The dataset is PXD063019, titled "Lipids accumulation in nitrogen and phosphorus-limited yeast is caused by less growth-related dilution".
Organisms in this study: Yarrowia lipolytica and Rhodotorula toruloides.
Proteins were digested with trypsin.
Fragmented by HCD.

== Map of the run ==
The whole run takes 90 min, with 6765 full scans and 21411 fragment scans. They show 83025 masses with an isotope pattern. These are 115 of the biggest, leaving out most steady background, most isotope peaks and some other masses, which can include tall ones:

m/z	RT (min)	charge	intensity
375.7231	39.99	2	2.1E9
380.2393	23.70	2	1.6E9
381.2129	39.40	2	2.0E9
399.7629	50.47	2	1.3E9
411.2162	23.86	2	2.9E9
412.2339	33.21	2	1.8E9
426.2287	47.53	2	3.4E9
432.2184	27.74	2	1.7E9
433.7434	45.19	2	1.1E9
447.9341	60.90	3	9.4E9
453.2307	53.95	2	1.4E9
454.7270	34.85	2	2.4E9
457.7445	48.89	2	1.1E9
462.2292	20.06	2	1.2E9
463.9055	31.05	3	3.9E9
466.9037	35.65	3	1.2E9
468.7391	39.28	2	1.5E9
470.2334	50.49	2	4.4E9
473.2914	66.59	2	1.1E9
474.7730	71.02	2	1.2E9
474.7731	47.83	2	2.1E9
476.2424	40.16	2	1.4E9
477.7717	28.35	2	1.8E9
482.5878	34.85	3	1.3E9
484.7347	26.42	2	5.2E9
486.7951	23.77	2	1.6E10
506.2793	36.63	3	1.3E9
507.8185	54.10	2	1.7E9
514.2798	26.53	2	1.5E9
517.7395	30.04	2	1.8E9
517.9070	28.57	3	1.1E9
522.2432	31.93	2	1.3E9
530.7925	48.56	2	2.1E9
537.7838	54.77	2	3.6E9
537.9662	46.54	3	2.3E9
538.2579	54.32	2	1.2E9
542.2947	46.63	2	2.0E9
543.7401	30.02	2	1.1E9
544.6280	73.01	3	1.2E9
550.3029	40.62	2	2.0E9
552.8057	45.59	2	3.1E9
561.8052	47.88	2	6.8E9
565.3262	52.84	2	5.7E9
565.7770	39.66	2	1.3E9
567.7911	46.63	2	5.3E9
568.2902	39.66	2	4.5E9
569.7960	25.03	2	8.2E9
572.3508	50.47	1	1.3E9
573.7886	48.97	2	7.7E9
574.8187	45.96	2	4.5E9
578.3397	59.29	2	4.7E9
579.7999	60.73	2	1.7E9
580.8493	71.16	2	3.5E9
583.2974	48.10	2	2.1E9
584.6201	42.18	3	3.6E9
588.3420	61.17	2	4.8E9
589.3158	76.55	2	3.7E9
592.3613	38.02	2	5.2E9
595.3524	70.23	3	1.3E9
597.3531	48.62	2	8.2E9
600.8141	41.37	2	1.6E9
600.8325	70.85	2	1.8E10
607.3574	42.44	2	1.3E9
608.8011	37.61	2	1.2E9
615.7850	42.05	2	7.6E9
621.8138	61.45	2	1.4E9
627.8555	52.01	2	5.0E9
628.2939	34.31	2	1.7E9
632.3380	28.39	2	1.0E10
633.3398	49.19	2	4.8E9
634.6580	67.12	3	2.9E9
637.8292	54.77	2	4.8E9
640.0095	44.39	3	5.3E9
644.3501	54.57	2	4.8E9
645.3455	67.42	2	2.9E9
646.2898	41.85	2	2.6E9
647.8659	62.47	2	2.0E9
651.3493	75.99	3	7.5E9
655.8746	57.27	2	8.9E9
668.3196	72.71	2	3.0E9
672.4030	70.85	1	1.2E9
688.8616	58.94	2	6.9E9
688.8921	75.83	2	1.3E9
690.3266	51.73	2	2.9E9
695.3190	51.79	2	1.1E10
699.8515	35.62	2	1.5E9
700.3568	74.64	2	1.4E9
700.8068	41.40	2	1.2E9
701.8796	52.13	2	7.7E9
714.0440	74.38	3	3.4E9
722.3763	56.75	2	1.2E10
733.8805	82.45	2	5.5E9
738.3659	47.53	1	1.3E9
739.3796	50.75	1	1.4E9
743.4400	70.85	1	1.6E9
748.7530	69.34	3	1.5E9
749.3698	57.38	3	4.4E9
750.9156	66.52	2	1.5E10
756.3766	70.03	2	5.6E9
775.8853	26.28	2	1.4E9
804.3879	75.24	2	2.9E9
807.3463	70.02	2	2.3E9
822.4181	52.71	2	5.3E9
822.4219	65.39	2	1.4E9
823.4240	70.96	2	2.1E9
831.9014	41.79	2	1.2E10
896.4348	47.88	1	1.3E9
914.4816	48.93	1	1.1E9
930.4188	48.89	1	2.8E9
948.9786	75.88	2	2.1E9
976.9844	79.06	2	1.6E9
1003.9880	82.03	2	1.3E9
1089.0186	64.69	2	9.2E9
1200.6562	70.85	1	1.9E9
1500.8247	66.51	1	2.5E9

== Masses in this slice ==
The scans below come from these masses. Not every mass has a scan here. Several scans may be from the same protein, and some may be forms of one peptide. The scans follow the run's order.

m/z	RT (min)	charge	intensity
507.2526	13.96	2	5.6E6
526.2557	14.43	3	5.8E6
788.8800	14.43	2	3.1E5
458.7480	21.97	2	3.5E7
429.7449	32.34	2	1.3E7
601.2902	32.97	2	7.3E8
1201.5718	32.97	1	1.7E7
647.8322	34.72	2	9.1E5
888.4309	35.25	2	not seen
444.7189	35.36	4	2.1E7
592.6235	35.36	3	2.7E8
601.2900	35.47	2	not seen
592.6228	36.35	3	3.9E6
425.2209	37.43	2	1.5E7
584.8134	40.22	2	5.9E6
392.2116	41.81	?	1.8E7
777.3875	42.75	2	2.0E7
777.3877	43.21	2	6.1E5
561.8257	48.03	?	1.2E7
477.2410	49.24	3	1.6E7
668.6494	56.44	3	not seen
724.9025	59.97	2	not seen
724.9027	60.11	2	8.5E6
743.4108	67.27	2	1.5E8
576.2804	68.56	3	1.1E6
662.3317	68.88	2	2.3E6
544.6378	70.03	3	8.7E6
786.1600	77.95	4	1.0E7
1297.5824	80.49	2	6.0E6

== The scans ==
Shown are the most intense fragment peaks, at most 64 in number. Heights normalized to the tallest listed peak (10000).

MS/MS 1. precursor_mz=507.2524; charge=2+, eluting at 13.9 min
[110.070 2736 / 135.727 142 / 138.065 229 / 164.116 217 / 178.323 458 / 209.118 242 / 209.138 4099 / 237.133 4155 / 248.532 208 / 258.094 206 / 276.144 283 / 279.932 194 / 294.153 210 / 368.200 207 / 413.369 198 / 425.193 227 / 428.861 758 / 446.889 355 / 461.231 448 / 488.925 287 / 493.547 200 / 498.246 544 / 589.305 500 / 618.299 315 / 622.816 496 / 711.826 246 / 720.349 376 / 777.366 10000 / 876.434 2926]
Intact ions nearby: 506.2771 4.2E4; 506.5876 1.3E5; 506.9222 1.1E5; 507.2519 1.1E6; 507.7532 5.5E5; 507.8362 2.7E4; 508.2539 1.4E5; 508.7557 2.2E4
Candidate: HVGMTAAGNR, 0.60
Marked peaks: 110.070 (immonium H), 209.138 (a2), 237.133 (b2), 276.144 (b3-H2O), 294.153 (b3), 425.193 (b4), 498.246 (p-H2O 2+), 589.305 (y6), 720.349 (y7), 777.366 (y8), 876.434 (y9)

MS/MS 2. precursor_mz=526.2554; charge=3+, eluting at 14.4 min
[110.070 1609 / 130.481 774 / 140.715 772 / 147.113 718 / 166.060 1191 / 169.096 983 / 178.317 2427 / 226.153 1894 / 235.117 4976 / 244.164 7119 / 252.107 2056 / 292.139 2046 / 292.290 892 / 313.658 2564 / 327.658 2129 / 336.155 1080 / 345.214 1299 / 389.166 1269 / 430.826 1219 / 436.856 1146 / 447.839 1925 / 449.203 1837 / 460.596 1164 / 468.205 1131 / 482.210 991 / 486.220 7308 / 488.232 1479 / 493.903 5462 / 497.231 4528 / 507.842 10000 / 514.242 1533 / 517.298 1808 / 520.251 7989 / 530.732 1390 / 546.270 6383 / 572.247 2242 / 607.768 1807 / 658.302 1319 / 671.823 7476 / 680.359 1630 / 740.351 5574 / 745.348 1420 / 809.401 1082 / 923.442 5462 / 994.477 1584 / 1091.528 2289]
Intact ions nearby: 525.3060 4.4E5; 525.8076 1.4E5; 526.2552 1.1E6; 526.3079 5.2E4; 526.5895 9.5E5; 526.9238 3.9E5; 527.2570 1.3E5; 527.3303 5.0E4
Candidate: PHGGHPANEYTATPK, 0.99
Marked peaks: 110.070 (immonium H), 147.113 (y1), 169.096 (int. PA), 226.153 (y2-H2O), 235.117 (b2), 244.164 (y2), 252.107 (int. HGG), 292.139 (b3), 327.658 (b7 2+), 336.155 (int. YTA), 345.214 (y3), 389.166 (int. HGGH), 449.203 (b9 2+), 468.205 (b5-H2O), 486.220 (b5), 493.903 (y14 3+), 517.298 (y5), 520.251 (p-H2O 3+), 530.732 (b10 2+), 546.270 (y10 2+), 572.247 (b11-H2O 2+), 607.768 (b12-H2O 2+), 658.302 (b13-H2O 2+), 671.823 (y13 2+), 680.359 (y6), 740.351 (y14 2+), 809.401 (y7), 923.442 (y8), 994.477 (y9), 1091.528 (y10)

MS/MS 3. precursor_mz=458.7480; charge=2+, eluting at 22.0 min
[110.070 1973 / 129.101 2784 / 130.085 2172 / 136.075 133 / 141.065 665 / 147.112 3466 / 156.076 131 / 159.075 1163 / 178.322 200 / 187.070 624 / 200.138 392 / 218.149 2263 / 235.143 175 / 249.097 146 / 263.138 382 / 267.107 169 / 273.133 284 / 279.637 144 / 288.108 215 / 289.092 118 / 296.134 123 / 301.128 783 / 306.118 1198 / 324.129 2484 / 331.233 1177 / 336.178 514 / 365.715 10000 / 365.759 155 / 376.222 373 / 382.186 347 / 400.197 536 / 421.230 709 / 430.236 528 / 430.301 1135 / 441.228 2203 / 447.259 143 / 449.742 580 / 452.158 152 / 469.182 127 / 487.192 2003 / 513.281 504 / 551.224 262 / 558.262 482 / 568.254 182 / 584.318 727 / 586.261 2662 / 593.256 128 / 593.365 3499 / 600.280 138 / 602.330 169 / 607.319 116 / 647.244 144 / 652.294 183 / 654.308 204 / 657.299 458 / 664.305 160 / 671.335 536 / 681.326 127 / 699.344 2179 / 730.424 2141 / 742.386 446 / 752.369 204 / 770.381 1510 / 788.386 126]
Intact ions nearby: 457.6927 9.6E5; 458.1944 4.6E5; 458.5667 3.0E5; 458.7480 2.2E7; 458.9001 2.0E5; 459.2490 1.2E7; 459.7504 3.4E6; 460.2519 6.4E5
Candidate: GEHYVLAK, 0.99
Marked peaks: 110.070 (immonium H), 129.101 (y1-H2O), 130.085 (y1-NH3), 136.075 (immonium Y), 147.112 (y1), 159.075 (a2), 187.070 (b2), 200.138 (y2-H2O), 218.149 (y2), 235.143 (int. YV-CO), 249.097 (int. EH-H2O), 263.138 (int. YV), 267.107 (int. EH), 273.133 (int. HY-CO), 296.134 (a3), 301.128 (int. HY), 306.118 (b3-H2O), 324.129 (b3), 331.233 (y3), 365.715 (y6 2+), 376.222 (int. YVL), 400.197 (int. HYV), 421.230 (y7-H2O 2+), 430.236 (y7 2+), 430.301 (y4), 447.259 (int. YVLA), 449.742 (p-H2O 2+), 469.182 (b4-H2O), 487.192 (b4), 513.281 (int. HYVL), 558.262 (a5), 568.254 (b5-H2O), 586.261 (b5), 593.365 (y5), 699.344 (b6), 730.424 (y6), 742.386 (a7), 752.369 (b7-H2O), 770.381 (b7)

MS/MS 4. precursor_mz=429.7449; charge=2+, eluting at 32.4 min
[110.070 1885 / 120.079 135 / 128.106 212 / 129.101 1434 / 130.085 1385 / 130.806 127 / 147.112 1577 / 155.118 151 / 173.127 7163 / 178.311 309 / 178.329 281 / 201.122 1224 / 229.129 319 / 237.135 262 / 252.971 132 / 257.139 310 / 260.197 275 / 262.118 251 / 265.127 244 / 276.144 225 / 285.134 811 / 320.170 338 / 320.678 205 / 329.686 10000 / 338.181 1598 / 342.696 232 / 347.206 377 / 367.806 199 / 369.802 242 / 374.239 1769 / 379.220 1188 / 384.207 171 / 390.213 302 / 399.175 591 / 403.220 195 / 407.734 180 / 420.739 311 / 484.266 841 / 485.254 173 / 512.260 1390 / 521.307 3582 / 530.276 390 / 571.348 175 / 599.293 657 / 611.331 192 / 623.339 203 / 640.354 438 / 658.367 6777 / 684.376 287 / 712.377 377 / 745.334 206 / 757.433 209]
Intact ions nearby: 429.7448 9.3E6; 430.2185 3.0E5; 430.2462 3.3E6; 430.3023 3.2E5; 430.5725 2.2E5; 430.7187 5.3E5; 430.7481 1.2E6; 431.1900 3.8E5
Candidate: TVHFGGLK, 0.99
Marked peaks: 110.070 (immonium H), 120.079 (immonium F), 129.101 (y1-H2O), 130.085 (y1-NH3), 147.112 (y1), 173.127 (a2), 201.122 (b2), 237.135 (int. VH), 257.139 (int. HF-CO), 260.197 (y2), 262.118 (int. FGG), 285.134 (int. HF), 320.170 (b3-H2O), 329.686 (y6 2+), 338.181 (b3), 374.239 (y4), 379.220 (y7 2+), 399.175 (int. HFGG), 420.739 (p-H2O 2+), 485.254 (b4), 521.307 (y5), 599.293 (b6), 658.367 (y6), 712.377 (b7), 757.433 (y7)

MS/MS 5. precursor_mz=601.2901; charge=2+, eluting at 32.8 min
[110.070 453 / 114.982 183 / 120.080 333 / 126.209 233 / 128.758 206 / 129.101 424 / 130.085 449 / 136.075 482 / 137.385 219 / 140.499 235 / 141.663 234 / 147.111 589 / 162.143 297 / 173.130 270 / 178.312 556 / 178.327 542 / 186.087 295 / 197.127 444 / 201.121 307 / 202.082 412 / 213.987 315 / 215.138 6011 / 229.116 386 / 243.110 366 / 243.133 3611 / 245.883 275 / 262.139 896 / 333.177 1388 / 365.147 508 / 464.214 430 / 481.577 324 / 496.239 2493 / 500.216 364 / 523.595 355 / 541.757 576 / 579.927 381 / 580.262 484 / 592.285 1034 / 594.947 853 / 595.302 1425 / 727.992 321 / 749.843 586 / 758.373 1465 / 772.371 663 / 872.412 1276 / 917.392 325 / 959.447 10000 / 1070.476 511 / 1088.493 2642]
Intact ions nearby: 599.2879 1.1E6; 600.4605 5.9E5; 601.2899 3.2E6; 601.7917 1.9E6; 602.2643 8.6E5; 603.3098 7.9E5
Candidate: LESNYVYADK, 0.99
Marked peaks: 129.101 (y1-H2O), 130.085 (y1-NH3), 136.075 (immonium Y), 147.111 (y1), 202.082 (int. SN), 215.138 (a2), 243.133 (b2), 262.139 (y2), 333.177 (y3), 365.147 (int. SNY), 464.214 (int. SNYV), 496.239 (y4), 592.285 (p-H2O 2+), 595.302 (y5), 758.373 (y6), 872.412 (y7), 959.447 (y8), 1070.476 (y9-H2O), 1088.493 (y9)

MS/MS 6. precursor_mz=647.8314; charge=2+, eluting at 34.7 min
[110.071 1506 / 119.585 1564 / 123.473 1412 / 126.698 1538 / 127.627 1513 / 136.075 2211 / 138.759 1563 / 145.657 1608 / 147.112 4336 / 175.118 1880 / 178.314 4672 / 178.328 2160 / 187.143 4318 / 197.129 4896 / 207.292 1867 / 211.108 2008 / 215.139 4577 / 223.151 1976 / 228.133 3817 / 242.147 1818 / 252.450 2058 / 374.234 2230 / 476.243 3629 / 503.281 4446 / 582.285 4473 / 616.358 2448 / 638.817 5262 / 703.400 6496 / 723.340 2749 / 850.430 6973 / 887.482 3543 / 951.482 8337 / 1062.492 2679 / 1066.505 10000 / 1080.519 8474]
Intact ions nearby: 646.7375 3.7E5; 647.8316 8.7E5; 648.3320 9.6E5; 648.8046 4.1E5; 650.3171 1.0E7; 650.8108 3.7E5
Candidate: LTETM(+15.99)SIEQVK, 0.99
Marked peaks: 147.112 (y1), 187.143 (a2), 197.129 (b2-H2O), 215.139 (b2), 228.133 (int. QV), 374.234 (y3), 476.243 (y8 2+), 503.281 (y4), 582.285 (y10-H2O 2+), 616.358 (y5), 638.817 (p-H2O 2+), 703.400 (y6), 850.430 (y7), 887.482 (y8-CH4SO), 951.482 (y8), 1080.519 (y9)

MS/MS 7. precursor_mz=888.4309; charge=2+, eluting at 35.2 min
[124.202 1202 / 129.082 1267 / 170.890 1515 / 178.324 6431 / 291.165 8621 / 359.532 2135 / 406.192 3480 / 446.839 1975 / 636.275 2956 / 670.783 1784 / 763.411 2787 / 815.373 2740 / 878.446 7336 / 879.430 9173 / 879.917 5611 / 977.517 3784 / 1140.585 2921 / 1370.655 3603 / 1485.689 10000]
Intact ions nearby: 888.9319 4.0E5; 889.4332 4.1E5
Candidate: REHGALVDVYTEDGSK, 0.90
Marked peaks: 291.165 (y3), 406.192 (y4), 636.275 (y6), 763.411 (b7), 815.373 (b15 2+), 878.446 (b8), 879.430 (p-H2O 2+), 879.917 (p-NH3 2+), 977.517 (b9), 1140.585 (b10), 1370.655 (b12), 1485.689 (b13)

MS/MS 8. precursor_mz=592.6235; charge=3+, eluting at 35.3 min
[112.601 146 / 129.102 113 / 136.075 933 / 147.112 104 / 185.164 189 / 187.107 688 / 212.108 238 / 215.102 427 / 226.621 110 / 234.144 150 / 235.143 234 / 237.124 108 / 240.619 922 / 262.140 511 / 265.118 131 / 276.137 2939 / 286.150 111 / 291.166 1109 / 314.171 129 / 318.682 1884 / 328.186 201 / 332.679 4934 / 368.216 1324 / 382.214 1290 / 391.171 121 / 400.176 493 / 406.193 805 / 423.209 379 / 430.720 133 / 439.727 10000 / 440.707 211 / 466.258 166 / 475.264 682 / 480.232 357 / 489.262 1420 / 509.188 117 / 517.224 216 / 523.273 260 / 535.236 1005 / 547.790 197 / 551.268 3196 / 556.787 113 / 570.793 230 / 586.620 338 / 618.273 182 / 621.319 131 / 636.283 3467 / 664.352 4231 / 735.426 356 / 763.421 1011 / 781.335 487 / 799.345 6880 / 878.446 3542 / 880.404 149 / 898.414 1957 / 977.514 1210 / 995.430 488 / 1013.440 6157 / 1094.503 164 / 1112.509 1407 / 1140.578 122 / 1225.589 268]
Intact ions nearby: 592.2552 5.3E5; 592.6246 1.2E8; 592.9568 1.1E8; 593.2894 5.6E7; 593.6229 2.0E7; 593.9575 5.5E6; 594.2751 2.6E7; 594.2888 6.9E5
Same neutral mass as scan 7, in a different charge state and at about the same time. Recurring here: scan 7's b7, b8, b9, b10, y3, y4 and y6.
Candidate: REHGALVDVYTEDGSK, 0.99
Marked peaks: 129.102 (y1-H2O), 136.075 (immonium Y), 147.112 (y1), 187.107 (int. VD-CO), 212.108 (b3 2+), 215.102 (int. VD), 234.144 (y2), 237.124 (int. YT-CO), 240.619 (b4 2+), 265.118 (int. YT), 276.137 (b5 2+), 286.150 (b2), 291.166 (y3), 314.171 (int. VDV), 328.186 (int. LVD), 332.679 (b6 2+), 382.214 (b7 2+), 391.171 (y7-H2O 2+), 400.176 (y7 2+), 406.193 (y4), 423.209 (b3), 430.720 (b8-H2O 2+), 439.727 (b8 2+), 440.707 (y8-H2O 2+), 480.232 (b4), 489.262 (b9 2+), 509.188 (int. YTED), 517.224 (y5-H2O), 523.273 (a5), 535.236 (y5), 551.268 (b5), 570.793 (b10 2+), 586.620 (p-H2O 3+), 618.273 (y6-H2O), 621.319 (b11 2+), 636.283 (y6), 664.352 (b6), 735.426 (a7), 763.421 (b7), 781.335 (y7-H2O), 799.345 (y7), 878.446 (b8), 880.404 (y8-H2O), 898.414 (y8), 977.514 (b9), 995.430 (y9-H2O), 1013.440 (y9), 1094.503 (y10-H2O), 1112.509 (y10), 1140.578 (b10), 1225.589 (y11)

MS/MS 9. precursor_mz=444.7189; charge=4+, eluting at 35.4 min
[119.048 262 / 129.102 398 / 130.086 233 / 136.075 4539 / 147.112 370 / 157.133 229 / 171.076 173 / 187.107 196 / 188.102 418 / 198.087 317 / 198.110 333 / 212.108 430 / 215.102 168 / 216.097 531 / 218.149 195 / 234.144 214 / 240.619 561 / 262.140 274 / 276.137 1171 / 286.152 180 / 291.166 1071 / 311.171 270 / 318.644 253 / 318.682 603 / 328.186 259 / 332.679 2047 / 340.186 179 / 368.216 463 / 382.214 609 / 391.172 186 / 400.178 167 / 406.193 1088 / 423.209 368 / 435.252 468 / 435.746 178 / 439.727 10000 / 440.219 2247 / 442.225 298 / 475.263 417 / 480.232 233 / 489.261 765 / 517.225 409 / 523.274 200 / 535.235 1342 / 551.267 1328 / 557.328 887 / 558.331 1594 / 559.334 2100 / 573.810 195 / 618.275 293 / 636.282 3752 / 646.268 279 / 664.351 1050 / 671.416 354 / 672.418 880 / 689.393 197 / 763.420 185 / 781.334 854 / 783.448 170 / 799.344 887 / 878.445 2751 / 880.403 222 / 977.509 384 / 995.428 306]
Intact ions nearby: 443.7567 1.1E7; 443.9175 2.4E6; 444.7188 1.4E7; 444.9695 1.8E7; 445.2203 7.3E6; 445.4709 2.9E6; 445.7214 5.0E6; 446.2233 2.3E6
Same neutral mass as scan 7, at another charge and at about the same time. Recurring here: that scan's b7, b8, b9, y3, y4 and y6.
Candidate: REHGALVDVYTEDGSK, 0.99
Marked peaks: 129.102 (y1-H2O), 130.086 (y1-NH3), 136.075 (immonium Y), 147.112 (y1), 187.107 (int. VD-CO), 212.108 (b3 2+), 215.102 (int. VD), 234.144 (y2), 240.619 (b4 2+), 276.137 (b5 2+), 286.152 (b2), 291.166 (y3), 318.644 (y6 2+), 328.186 (int. LVD), 332.679 (b6 2+), 382.214 (b7 2+), 391.172 (y7-H2O 2+), 400.178 (y7 2+), 406.193 (y4), 423.209 (b3), 439.727 (b8 2+), 440.219 (p-H2O 4+), 480.232 (b4), 489.261 (b9 2+), 517.225 (y5-H2O), 523.274 (a5), 535.235 (y5), 551.267 (b5), 618.275 (y6-H2O), 636.282 (y6), 664.351 (b6), 763.420 (b7), 781.334 (y7-H2O), 799.344 (y7), 878.445 (b8), 880.403 (y8-H2O), 977.509 (b9), 995.428 (y9-H2O)

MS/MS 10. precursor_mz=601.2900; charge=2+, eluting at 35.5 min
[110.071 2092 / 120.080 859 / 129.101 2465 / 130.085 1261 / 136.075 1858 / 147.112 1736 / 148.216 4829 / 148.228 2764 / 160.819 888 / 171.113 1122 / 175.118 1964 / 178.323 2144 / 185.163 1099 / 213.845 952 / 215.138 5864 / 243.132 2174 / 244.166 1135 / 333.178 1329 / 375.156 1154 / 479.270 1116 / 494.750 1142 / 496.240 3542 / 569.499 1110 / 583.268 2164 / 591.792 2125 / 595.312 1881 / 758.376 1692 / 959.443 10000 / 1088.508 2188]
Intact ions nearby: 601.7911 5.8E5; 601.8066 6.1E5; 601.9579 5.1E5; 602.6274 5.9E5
The same precursor as scan 5, but 3 min later. Recurring here: that scan's b2, y1, y3, y4, y5, y6, y8 and y9.
Candidate: LESNYVYADK, 0.99
Marked peaks: 129.101 (y1-H2O), 130.085 (y1-NH3), 136.075 (immonium Y), 147.112 (y1), 215.138 (a2), 243.132 (b2), 333.178 (y3), 496.240 (y4), 595.312 (y5), 758.376 (y6), 959.443 (y8), 1088.508 (y9)

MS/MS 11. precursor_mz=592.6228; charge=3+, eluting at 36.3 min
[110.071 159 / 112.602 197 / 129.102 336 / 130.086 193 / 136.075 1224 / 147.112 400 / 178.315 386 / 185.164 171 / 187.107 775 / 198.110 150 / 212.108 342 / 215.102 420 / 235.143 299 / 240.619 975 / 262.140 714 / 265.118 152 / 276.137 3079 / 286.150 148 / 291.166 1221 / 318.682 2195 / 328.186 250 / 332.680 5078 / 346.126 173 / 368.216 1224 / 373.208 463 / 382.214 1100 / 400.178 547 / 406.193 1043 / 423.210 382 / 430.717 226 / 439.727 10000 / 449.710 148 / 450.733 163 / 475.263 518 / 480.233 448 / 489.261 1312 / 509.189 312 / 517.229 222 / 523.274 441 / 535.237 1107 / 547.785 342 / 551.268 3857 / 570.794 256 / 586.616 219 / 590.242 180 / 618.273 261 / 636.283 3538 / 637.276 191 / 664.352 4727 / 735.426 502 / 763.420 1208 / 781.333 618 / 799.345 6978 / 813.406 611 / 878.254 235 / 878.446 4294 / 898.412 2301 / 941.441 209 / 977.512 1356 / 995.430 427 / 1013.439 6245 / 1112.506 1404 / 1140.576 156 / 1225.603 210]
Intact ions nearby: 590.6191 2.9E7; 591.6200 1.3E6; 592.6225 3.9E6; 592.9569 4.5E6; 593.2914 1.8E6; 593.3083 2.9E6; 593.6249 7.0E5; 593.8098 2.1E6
Same neutral mass as scan 9, in a different charge state. Recurring here: that scan's b9 2+, y1, y3, y4, y5, y6, y7 and y7 2+.
Candidate: REHGALVDVYTEDGSK, 0.99
Marked peaks: 110.071 (immonium H), 129.102 (y1-H2O), 130.086 (y1-NH3), 136.075 (immonium Y), 147.112 (y1), 187.107 (int. VD-CO), 212.108 (b3 2+), 215.102 (int. VD), 240.619 (b4 2+), 265.118 (int. YT), 276.137 (b5 2+), 286.150 (b2), 291.166 (y3), 328.186 (int. LVD), 332.680 (b6 2+), 346.126 (int. TED), 373.208 (b7-H2O 2+), 382.214 (b7 2+), 400.178 (y7 2+), 406.193 (y4), 423.210 (b3), 430.717 (b8-H2O 2+), 439.727 (b8 2+), 449.710 (y8 2+), 480.233 (b4), 489.261 (b9 2+), 509.189 (int. YTED), 517.229 (y5-H2O), 523.274 (a5), 535.237 (y5), 551.268 (b5), 570.794 (b10 2+), 586.616 (p-H2O 3+), 618.273 (y6-H2O), 636.283 (y6), 664.352 (b6), 735.426 (a7), 763.420 (b7), 781.333 (y7-H2O), 799.345 (y7), 878.446 (b8), 898.412 (y8), 977.512 (b9), 995.430 (y9-H2O), 1013.439 (y9), 1112.506 (y10), 1140.576 (b10), 1225.603 (y11)

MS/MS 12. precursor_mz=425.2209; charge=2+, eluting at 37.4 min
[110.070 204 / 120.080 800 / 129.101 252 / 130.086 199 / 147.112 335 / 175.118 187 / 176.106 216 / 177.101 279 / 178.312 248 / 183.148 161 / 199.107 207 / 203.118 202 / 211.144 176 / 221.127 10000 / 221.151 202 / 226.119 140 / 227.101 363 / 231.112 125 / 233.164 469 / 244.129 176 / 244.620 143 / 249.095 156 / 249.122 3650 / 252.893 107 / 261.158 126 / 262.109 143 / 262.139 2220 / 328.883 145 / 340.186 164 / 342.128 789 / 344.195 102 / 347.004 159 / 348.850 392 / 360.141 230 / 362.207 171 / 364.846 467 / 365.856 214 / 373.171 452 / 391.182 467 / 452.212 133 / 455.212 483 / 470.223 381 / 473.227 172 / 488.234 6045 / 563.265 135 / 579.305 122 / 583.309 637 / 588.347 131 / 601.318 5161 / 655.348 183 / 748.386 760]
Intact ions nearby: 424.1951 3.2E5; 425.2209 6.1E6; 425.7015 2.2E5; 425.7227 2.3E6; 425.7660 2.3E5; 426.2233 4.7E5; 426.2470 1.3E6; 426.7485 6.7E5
Candidate: TFLPEDK, 0.99
Marked peaks: 120.080 (immonium F), 129.101 (y1-H2O), 130.086 (y1-NH3), 147.112 (y1), 183.148 (int. LP-CO), 199.107 (int. PE-CO), 211.144 (int. LP), 221.127 (a2), 227.101 (int. PE), 231.112 (b2-H2O), 233.164 (int. FL-CO), 244.129 (y2-H2O), 244.620 (y4 2+), 249.122 (b2), 261.158 (int. FL), 262.139 (y2), 340.186 (int. LPE), 342.128 (int. PED), 344.195 (b3-H2O), 362.207 (b3), 373.171 (y3-H2O), 391.182 (y3), 455.212 (int. LPED), 470.223 (y4-H2O), 488.234 (y4), 583.309 (y5-H2O), 601.318 (y5), 748.386 (y6)

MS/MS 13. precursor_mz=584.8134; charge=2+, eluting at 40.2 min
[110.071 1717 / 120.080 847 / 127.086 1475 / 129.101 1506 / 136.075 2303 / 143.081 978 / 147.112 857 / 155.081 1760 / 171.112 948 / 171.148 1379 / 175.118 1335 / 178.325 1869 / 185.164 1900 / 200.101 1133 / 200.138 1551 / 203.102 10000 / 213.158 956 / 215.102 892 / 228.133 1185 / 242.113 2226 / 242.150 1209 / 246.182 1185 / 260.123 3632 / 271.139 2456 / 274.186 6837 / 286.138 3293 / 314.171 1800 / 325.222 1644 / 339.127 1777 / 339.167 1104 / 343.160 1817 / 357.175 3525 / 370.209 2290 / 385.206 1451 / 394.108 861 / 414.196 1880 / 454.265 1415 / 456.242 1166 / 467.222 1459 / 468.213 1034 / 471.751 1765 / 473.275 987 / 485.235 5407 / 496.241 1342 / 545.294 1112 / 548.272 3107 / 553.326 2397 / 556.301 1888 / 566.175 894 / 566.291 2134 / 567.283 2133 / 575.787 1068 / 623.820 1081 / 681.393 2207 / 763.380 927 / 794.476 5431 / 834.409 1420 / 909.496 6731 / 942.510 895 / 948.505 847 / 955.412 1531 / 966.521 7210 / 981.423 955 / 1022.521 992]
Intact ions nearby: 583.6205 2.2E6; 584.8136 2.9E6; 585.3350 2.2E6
Candidate: KPVEVQLDGPS, 0.99
Marked peaks: 203.102 (y2), 242.113 (y3-H2O), 260.123 (y3), 286.138 (int. LDG), 325.222 (b3), 339.167 (int. EVQ-H2O), 357.175 (int. EVQ), 414.196 (int. QLDG), 454.265 (b4), 456.242 (int. VEVQ), 553.326 (b5), 681.393 (b6), 794.476 (b7), 909.496 (b8), 948.505 (b9-H2O), 966.521 (b9), 1022.521 (y10-H2O)

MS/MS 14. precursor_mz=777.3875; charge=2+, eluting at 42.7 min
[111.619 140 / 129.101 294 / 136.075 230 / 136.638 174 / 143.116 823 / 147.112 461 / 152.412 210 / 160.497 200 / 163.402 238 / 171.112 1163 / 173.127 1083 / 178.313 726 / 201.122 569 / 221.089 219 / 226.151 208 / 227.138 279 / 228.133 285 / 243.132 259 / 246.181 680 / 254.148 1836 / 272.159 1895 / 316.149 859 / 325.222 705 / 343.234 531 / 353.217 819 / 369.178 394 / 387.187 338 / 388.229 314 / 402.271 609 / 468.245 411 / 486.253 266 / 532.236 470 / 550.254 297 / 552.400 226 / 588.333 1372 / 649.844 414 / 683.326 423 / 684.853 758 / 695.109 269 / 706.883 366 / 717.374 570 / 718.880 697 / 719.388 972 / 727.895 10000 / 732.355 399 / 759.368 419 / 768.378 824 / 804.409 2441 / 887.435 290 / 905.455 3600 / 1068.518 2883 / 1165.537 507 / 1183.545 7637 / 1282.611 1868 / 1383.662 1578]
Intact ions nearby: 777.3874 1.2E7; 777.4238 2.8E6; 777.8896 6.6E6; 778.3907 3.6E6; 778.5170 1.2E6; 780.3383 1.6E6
Candidate: VATVDYTSEGEGVVK, 0.99
Marked peaks: 129.101 (y1-H2O), 136.075 (immonium Y), 143.116 (a2), 147.112 (y1), 171.112 (b2), 173.127 (int. TV-CO), 201.122 (int. TV), 246.181 (y2), 254.148 (b3-H2O), 272.159 (b3), 316.149 (int. TVD), 353.217 (b4-H2O), 387.187 (int. ATVD), 402.271 (y4), 468.245 (b5-H2O), 486.253 (b5), 588.333 (y6), 683.326 (y13-H2O 2+), 717.374 (y7), 732.355 (b7-H2O), 768.378 (p-H2O 2+), 804.409 (y8), 887.435 (y9-H2O), 905.455 (y9), 1068.518 (y10), 1165.537 (y11-H2O), 1183.545 (y11), 1282.611 (y12), 1383.662 (y13)

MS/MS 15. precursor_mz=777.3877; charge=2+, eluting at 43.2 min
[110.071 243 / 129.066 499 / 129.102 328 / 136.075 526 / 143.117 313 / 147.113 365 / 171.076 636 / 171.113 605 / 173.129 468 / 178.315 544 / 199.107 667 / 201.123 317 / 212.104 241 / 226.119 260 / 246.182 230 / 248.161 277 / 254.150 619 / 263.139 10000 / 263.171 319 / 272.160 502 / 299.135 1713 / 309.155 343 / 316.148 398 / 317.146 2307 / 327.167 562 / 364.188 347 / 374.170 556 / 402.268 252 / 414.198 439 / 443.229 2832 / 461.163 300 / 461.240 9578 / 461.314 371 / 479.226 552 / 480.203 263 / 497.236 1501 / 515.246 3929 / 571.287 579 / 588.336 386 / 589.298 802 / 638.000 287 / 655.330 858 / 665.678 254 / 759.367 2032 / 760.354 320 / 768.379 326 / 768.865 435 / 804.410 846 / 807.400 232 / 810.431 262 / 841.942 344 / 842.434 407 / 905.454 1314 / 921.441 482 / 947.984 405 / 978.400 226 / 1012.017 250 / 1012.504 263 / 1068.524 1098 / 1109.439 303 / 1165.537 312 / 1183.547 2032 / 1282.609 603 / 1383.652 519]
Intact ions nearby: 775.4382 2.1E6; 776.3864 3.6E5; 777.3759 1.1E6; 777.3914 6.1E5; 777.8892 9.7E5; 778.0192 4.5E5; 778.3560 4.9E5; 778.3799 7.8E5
The same precursor as scan 14. Recurring here: that scan's y4, y6, y8, y9, y10, y11, y12 and y13.
Candidate: VATVDYTSEGEGVVK, 0.99
Marked peaks: 129.102 (y1-H2O), 136.075 (immonium Y), 143.117 (a2), 147.113 (y1), 171.113 (b2), 246.182 (y2), 254.150 (b3-H2O), 272.160 (b3), 402.268 (y4), 588.336 (y6), 768.379 (p-H2O 2+), 768.865 (p-NH3 2+), 804.410 (y8), 905.454 (y9), 1068.524 (y10), 1165.537 (y11-H2O), 1183.547 (y11), 1282.609 (y12), 1383.652 (y13)

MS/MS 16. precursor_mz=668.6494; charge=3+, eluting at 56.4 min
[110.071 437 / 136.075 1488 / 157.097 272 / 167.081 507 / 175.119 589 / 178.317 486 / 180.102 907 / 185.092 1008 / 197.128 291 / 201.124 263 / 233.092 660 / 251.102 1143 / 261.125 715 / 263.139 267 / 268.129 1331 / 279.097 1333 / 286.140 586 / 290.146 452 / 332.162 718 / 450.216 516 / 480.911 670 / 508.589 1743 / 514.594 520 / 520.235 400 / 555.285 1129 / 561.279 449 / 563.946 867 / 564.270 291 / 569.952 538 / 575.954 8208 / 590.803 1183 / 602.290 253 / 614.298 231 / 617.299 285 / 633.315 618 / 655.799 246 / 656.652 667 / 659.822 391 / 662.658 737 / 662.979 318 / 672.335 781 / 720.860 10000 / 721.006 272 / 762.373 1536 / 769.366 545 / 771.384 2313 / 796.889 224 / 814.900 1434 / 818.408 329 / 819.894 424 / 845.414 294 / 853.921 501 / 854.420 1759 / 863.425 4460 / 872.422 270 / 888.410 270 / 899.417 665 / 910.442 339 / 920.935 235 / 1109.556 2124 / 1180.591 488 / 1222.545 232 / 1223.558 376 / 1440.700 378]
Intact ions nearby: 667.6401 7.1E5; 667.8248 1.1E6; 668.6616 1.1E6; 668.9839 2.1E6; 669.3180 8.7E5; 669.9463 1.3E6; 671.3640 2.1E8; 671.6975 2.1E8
Candidate: YDPSTPYAPIHEITEDR, 0.99
Marked peaks: 110.071 (immonium H), 136.075 (immonium Y), 157.097 (int. PS-CO), 167.081 (int. PS-H2O), 175.119 (y1), 185.092 (int. PS), 251.102 (a2), 261.125 (int. PY), 268.129 (int. PST-H2O), 279.097 (b2), 286.140 (int. PST), 290.146 (y2), 332.162 (int. PYA), 450.216 (y7 2+), 520.235 (y4), 555.285 (y9 2+), 575.954 (y15 3+), 590.803 (y10 2+), 614.298 (y16 3+), 633.315 (y5), 662.658 (p-H2O 3+), 662.979 (p-NH3 3+), 672.335 (y11 2+), 720.860 (y12 2+), 762.373 (y6), 771.384 (y13 2+), 814.900 (y14 2+), 854.420 (y15-H2O 2+), 863.425 (y15 2+), 899.417 (y7), 920.935 (y16 2+), 1109.556 (y9), 1180.591 (y10), 1440.700 (y12)

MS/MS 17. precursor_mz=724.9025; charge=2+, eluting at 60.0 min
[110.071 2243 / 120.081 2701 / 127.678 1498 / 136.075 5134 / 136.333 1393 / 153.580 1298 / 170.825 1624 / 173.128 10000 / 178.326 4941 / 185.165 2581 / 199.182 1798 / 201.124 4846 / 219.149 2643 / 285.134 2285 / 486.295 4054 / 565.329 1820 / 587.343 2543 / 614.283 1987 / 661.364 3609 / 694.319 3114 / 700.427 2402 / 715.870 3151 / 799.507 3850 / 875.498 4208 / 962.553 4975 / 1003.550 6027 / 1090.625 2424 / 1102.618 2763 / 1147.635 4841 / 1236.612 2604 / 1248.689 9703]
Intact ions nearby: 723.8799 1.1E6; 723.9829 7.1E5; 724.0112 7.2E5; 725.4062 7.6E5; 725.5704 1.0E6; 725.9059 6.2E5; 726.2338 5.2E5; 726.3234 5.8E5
Candidate: TVTGGAYVITPELK, 0.99
Marked peaks: 136.075 (immonium Y), 173.128 (a2), 201.124 (b2), 486.295 (y4), 587.343 (y5), 700.427 (y6), 962.553 (y8), 1090.625 (y10), 1147.635 (y11), 1248.689 (y12)

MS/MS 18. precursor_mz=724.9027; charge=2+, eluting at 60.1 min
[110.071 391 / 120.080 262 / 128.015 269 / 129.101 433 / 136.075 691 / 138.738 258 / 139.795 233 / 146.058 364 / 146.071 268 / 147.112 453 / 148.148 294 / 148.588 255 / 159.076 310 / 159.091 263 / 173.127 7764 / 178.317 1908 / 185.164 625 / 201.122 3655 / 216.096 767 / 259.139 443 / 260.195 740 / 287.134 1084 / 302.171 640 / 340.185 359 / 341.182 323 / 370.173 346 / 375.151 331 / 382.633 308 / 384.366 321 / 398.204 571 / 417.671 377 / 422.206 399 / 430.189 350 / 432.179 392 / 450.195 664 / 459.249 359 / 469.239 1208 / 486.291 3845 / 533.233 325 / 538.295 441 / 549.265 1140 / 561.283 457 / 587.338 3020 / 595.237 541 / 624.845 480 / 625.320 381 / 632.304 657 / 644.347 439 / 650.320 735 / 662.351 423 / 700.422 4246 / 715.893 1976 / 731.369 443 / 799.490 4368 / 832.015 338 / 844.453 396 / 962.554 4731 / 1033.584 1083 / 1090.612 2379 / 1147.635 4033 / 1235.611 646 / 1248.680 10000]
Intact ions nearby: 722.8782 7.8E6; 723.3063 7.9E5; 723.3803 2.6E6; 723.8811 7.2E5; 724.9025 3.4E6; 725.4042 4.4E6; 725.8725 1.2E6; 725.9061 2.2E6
Same precursor as scan 17 and at about the same time. Recurring here: that scan's b2, y4, y5, y6, y8, y10, y11 and y12.
Candidate: TVTGGAYVITPELK, 0.99
Marked peaks: 129.101 (y1-H2O), 136.075 (immonium Y), 147.112 (y1), 159.076 (int. TG), 173.127 (a2), 201.122 (b2), 216.096 (int. TGG), 260.195 (y2), 287.134 (int. TGGA), 302.171 (b3), 340.185 (int. PEL), 341.182 (b4-H2O), 398.204 (b5-H2O), 469.239 (b6-H2O), 486.291 (y4), 587.338 (y5), 624.845 (y12 2+), 632.304 (b7-H2O), 650.320 (b7), 700.422 (y6), 715.893 (p-H2O 2+), 731.369 (b8-H2O), 799.490 (y7), 844.453 (b9-H2O), 962.554 (y8), 1033.584 (y9), 1090.612 (y10), 1147.635 (y11), 1248.680 (y12)

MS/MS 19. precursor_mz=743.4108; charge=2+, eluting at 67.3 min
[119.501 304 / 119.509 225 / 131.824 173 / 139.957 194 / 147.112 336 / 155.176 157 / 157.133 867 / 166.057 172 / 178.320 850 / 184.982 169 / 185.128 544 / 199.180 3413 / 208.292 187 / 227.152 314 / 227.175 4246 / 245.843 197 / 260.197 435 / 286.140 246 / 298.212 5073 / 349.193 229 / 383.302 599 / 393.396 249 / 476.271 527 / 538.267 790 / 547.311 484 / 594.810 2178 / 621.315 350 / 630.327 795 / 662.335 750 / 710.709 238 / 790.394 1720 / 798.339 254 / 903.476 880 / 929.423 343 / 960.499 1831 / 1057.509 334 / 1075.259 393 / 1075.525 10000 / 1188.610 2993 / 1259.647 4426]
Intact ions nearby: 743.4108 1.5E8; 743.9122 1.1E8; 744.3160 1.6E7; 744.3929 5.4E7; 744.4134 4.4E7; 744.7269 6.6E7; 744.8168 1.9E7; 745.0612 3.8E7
Candidate: LLALN(+0.98)GIQDASEIK, 0.99
Marked peaks: 147.112 (y1), 157.133 (int. LA-CO), 185.128 (int. LA), 199.180 (a2), 227.175 (b2), 260.197 (y2), 286.140 (int. LN(+0.98)G), 298.212 (b3), 476.271 (y4), 538.267 (y10 2+), 547.311 (y5), 594.810 (y11 2+), 621.315 (y12-H2O 2+), 630.327 (y12 2+), 662.335 (y6), 790.394 (y7), 903.476 (y8), 960.499 (y9), 1057.509 (y10-H2O), 1075.525 (y10), 1188.610 (y11), 1259.647 (y12)

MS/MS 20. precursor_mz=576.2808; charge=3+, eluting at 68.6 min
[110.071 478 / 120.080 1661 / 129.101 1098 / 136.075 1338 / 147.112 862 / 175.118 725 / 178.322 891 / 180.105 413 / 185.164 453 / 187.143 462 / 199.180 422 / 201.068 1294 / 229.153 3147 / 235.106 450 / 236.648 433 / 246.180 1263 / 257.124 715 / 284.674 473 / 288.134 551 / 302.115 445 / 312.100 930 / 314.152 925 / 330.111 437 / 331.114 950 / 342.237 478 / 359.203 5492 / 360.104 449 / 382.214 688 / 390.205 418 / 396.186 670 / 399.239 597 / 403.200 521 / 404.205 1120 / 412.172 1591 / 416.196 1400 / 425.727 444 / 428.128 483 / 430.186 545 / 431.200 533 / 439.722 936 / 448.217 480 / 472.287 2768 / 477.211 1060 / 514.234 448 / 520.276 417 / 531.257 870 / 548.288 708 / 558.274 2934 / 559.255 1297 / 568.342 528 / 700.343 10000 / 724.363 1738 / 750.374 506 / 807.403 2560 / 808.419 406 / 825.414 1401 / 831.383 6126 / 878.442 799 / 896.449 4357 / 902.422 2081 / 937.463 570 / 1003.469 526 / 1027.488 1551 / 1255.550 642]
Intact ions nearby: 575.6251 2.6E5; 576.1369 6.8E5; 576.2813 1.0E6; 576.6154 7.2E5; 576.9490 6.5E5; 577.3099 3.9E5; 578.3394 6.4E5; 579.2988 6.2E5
Candidate: KYEVGFTAMC(+125.05)LPSR, 0.99
Marked peaks: 120.080 (immonium F), 136.075 (immonium Y), 175.118 (y1), 180.105 (y3 2+), 236.648 (y4 2+), 359.203 (y3), 360.104 (int. MC(+125.05)), 403.200 (b3-H2O), 404.205 (b7-H2O 2+), 416.196 (y6 2+), 439.722 (b8-H2O 2+), 472.287 (y4), 520.276 (b4), 700.343 (y5), 724.363 (b6), 807.403 (b7-H2O), 825.414 (b7), 831.383 (y6), 878.442 (b8-H2O), 896.449 (b8), 902.422 (y7), 1003.469 (y8), 1027.488 (b9), 1255.550 (b10)

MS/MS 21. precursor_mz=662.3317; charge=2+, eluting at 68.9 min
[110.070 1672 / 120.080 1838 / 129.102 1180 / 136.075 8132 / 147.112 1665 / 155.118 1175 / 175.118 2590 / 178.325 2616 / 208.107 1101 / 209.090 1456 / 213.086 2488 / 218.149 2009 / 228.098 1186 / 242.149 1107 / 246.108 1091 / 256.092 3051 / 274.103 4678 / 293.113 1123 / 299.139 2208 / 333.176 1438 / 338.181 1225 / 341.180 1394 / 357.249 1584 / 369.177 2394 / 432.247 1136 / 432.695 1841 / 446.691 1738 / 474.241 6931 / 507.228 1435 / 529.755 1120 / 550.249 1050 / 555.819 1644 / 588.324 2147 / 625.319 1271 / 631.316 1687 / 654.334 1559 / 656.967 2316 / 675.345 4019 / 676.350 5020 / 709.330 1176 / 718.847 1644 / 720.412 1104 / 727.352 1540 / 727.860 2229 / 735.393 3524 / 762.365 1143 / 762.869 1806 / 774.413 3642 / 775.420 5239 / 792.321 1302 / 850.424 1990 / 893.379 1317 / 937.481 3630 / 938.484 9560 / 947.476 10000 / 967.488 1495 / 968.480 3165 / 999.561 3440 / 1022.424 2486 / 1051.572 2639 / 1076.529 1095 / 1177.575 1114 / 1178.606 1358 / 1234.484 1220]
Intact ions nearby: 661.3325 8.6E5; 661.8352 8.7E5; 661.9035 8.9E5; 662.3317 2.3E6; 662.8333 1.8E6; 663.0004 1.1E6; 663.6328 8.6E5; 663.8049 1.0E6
Candidate: DGTLYVGWVDAK, 0.99
Marked peaks: 129.102 (y1-H2O), 136.075 (immonium Y), 147.112 (y1), 218.149 (y2), 246.108 (a3), 256.092 (b3-H2O), 274.103 (b3), 333.176 (y3), 338.181 (y6 2+), 369.177 (b4-H2O), 432.247 (y4), 550.249 (b5), 631.316 (b6-H2O), 675.345 (y6), 774.413 (y7), 937.481 (y8), 1177.575 (b11)

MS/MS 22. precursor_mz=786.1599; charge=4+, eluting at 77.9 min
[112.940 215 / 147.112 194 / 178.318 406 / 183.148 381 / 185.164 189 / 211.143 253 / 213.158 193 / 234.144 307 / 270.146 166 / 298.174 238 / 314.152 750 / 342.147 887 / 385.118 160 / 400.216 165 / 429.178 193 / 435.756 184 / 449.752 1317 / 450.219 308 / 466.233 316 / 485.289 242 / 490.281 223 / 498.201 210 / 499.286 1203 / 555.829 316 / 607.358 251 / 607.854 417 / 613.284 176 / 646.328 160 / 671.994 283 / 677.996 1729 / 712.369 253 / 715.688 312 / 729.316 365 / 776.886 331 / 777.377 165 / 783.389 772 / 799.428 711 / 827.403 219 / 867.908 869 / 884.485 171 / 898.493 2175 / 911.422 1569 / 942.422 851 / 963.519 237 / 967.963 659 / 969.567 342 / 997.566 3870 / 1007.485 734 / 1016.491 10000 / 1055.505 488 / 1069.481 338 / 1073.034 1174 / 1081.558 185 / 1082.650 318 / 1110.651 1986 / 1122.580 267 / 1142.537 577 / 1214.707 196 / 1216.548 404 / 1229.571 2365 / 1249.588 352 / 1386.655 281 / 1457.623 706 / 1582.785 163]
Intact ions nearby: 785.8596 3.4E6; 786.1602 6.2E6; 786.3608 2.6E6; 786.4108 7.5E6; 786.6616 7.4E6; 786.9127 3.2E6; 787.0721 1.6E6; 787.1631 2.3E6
Candidate: LTTRPTEVVLPLSPNHGLFGNDGLYSESK, 0.99
Marked peaks: 147.112 (y1), 183.148 (int. LP-CO), 185.164 (int. VL-CO), 211.143 (int. LP), 213.158 (int. VL), 234.144 (y2), 298.174 (b3-H2O), 400.216 (b7 2+), 449.752 (b8 2+), 450.219 (y4), 490.281 (b9-H2O 2+), 499.286 (b9 2+), 555.829 (b10 2+), 613.284 (y5), 646.328 (int. PLSPNH), 677.996 (y19 3+), 715.688 (y20 3+), 783.389 (y7), 799.428 (b7), 867.908 (y16 2+), 898.493 (b8), 911.422 (y17 2+), 967.963 (y18 2+), 969.567 (a9), 997.566 (b9), 1007.485 (y19-H2O 2+), 1016.491 (y19 2+), 1069.481 (y10), 1073.034 (y20 2+), 1082.650 (a10), 1110.651 (b10), 1216.548 (y11), 1386.655 (y13)

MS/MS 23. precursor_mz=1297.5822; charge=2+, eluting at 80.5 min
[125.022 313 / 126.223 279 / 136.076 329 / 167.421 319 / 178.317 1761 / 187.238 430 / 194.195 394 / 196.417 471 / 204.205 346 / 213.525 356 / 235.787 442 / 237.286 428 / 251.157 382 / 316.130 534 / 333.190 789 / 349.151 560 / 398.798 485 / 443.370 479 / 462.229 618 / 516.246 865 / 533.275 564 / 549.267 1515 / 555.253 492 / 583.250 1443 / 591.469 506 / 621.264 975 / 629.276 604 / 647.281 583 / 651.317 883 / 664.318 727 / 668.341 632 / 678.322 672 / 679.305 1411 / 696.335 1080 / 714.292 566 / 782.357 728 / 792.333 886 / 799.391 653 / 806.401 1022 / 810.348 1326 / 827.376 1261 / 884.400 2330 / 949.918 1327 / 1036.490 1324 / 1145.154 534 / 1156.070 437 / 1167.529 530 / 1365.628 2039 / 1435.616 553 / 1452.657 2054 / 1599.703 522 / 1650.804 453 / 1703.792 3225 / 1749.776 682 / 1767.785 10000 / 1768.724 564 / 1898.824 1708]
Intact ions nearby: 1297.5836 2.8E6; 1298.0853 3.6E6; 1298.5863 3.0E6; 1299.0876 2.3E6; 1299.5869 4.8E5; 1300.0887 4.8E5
Candidate: AYSNFLMPAM(+15.99)SPTMTEGSISEWK, 0.98
Marked peaks: 136.076 (immonium Y), 316.130 (int. EW), 333.190 (y2), 349.151 (int. SNF), 462.229 (y3), 516.246 (int. ISEW), 549.267 (y4), 555.253 (a5), 583.250 (b5), 668.341 (a6), 678.322 (b6-H2O), 679.305 (b6-NH3), 696.335 (b6), 806.401 (y7), 810.348 (b7-NH3), 827.376 (b7), 884.400 (y16 2+), 949.918 (y17 2+), 1036.490 (y9), 1167.529 (y10), 1365.628 (y12), 1452.657 (y13), 1599.703 (y14), 1703.792 (y16-CH4SO), 1749.776 (y16-H2O), 1767.785 (y16), 1898.824 (y17)

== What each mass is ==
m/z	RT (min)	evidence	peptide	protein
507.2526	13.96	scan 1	HVGMTAAGNR (uncertain)	Fatty acid synthase subunit alpha (A0A0K3C4G6), if the peptide is right
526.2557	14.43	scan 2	PHGGHPANEYTATPK	Pyruvate dehydrogenase X component (A0A511KQN4)
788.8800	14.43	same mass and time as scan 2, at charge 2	PHGGHPANEYTATPK	Pyruvate dehydrogenase X component (A0A511KQN4)
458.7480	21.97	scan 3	GEHYVLAK	Fatty acid synthase subunit alpha (A0A0K3C4G6)
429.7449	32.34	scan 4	TVHFGGLK	Fatty acid synthase subunit alpha (A0A0K3C4G6)
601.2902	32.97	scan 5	LESNYVYADK	Fatty acid synthase subunit alpha (A0A0K3C4G6)
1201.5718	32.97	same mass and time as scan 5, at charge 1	LESNYVYADK	Fatty acid synthase subunit alpha (A0A0K3C4G6)
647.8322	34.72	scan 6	LTETM(+15.99)SIEQVK	Fatty acid synthase subunit alpha (A0A0K3C4G6)
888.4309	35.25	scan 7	REHGALVDVYTEDGSK	Fatty acid synthase subunit alpha (A0A0K3C4G6)
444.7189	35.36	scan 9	REHGALVDVYTEDGSK	Fatty acid synthase subunit alpha (A0A0K3C4G6)
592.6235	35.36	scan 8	REHGALVDVYTEDGSK	Fatty acid synthase subunit alpha (A0A0K3C4G6)
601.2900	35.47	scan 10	LESNYVYADK	Fatty acid synthase subunit alpha (A0A0K3C4G6)
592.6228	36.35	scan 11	REHGALVDVYTEDGSK	Fatty acid synthase subunit alpha (A0A0K3C4G6)
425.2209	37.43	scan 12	TFLPEDK	Fatty acid synthase subunit alpha (A0A0K3C4G6)
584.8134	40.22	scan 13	KPVEVQLDGPS	Pyruvate dehydrogenase X component (A0A511KQN4)
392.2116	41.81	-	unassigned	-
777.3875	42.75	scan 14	VATVDYTSEGEGVVK	Fatty acid synthase subunit alpha (A0A0K3C4G6)
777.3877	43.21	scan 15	VATVDYTSEGEGVVK	Fatty acid synthase subunit alpha (A0A0K3C4G6)
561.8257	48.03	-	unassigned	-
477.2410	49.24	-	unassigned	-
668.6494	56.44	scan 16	YDPSTPYAPIHEITEDR	Fatty acid synthase subunit alpha (A0A0K3C4G6)
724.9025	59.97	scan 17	TVTGGAYVITPELK	Fatty acid synthase subunit alpha (A0A0K3C4G6)
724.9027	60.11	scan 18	TVTGGAYVITPELK	Fatty acid synthase subunit alpha (A0A0K3C4G6)
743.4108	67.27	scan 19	LLALN(+0.98)GIQDASEIK	Pyruvate dehydrogenase X component (A0A511KQN4)
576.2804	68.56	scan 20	KYEVGFTAMC(+125.05)LPSR	Fatty acid synthase subunit alpha (A0A0K3C4G6)
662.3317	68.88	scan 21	DGTLYVGWVDAK	Fatty acid synthase subunit alpha (A0A0K3C4G6)
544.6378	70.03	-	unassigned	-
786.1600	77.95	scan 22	LTTRPTEVVLPLSPNHGLFGNDGLYSESK	Fatty acid synthase subunit alpha (A0A0K3C4G6)
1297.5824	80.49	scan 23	AYSNFLMPAM(+15.99)SPTMTEGSISEWK	Pyruvate dehydrogenase X component (A0A511KQN4)

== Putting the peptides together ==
- Scans 2, 13, 19 and 23: 4 peptides of Pyruvate dehydrogenase X component (Rt10032_c24g6707, A0A511KQN4). These scans cover residues 34-56, 182-195, 227-241 and 245-255 of its 325 residues.
- Scans 3, 4, 5, 6, 7, 8, 9, 10, 11, 12, 14, 15, 16, 17, 18, 20, 21 and 22: 12 peptides of Fatty acid synthase subunit alpha (FGENESH: predicted gene_1.360, A0A0K3C4G6). These scans cover residues 45-61, 290-299, 306-319, 324-338, 437-450, 550-557, 760-770, 1533-1540, 1684-1690, 1868-1896, 2120-2131 and 2198-2213 of its 2928 residues. Scan 1 may belong here too.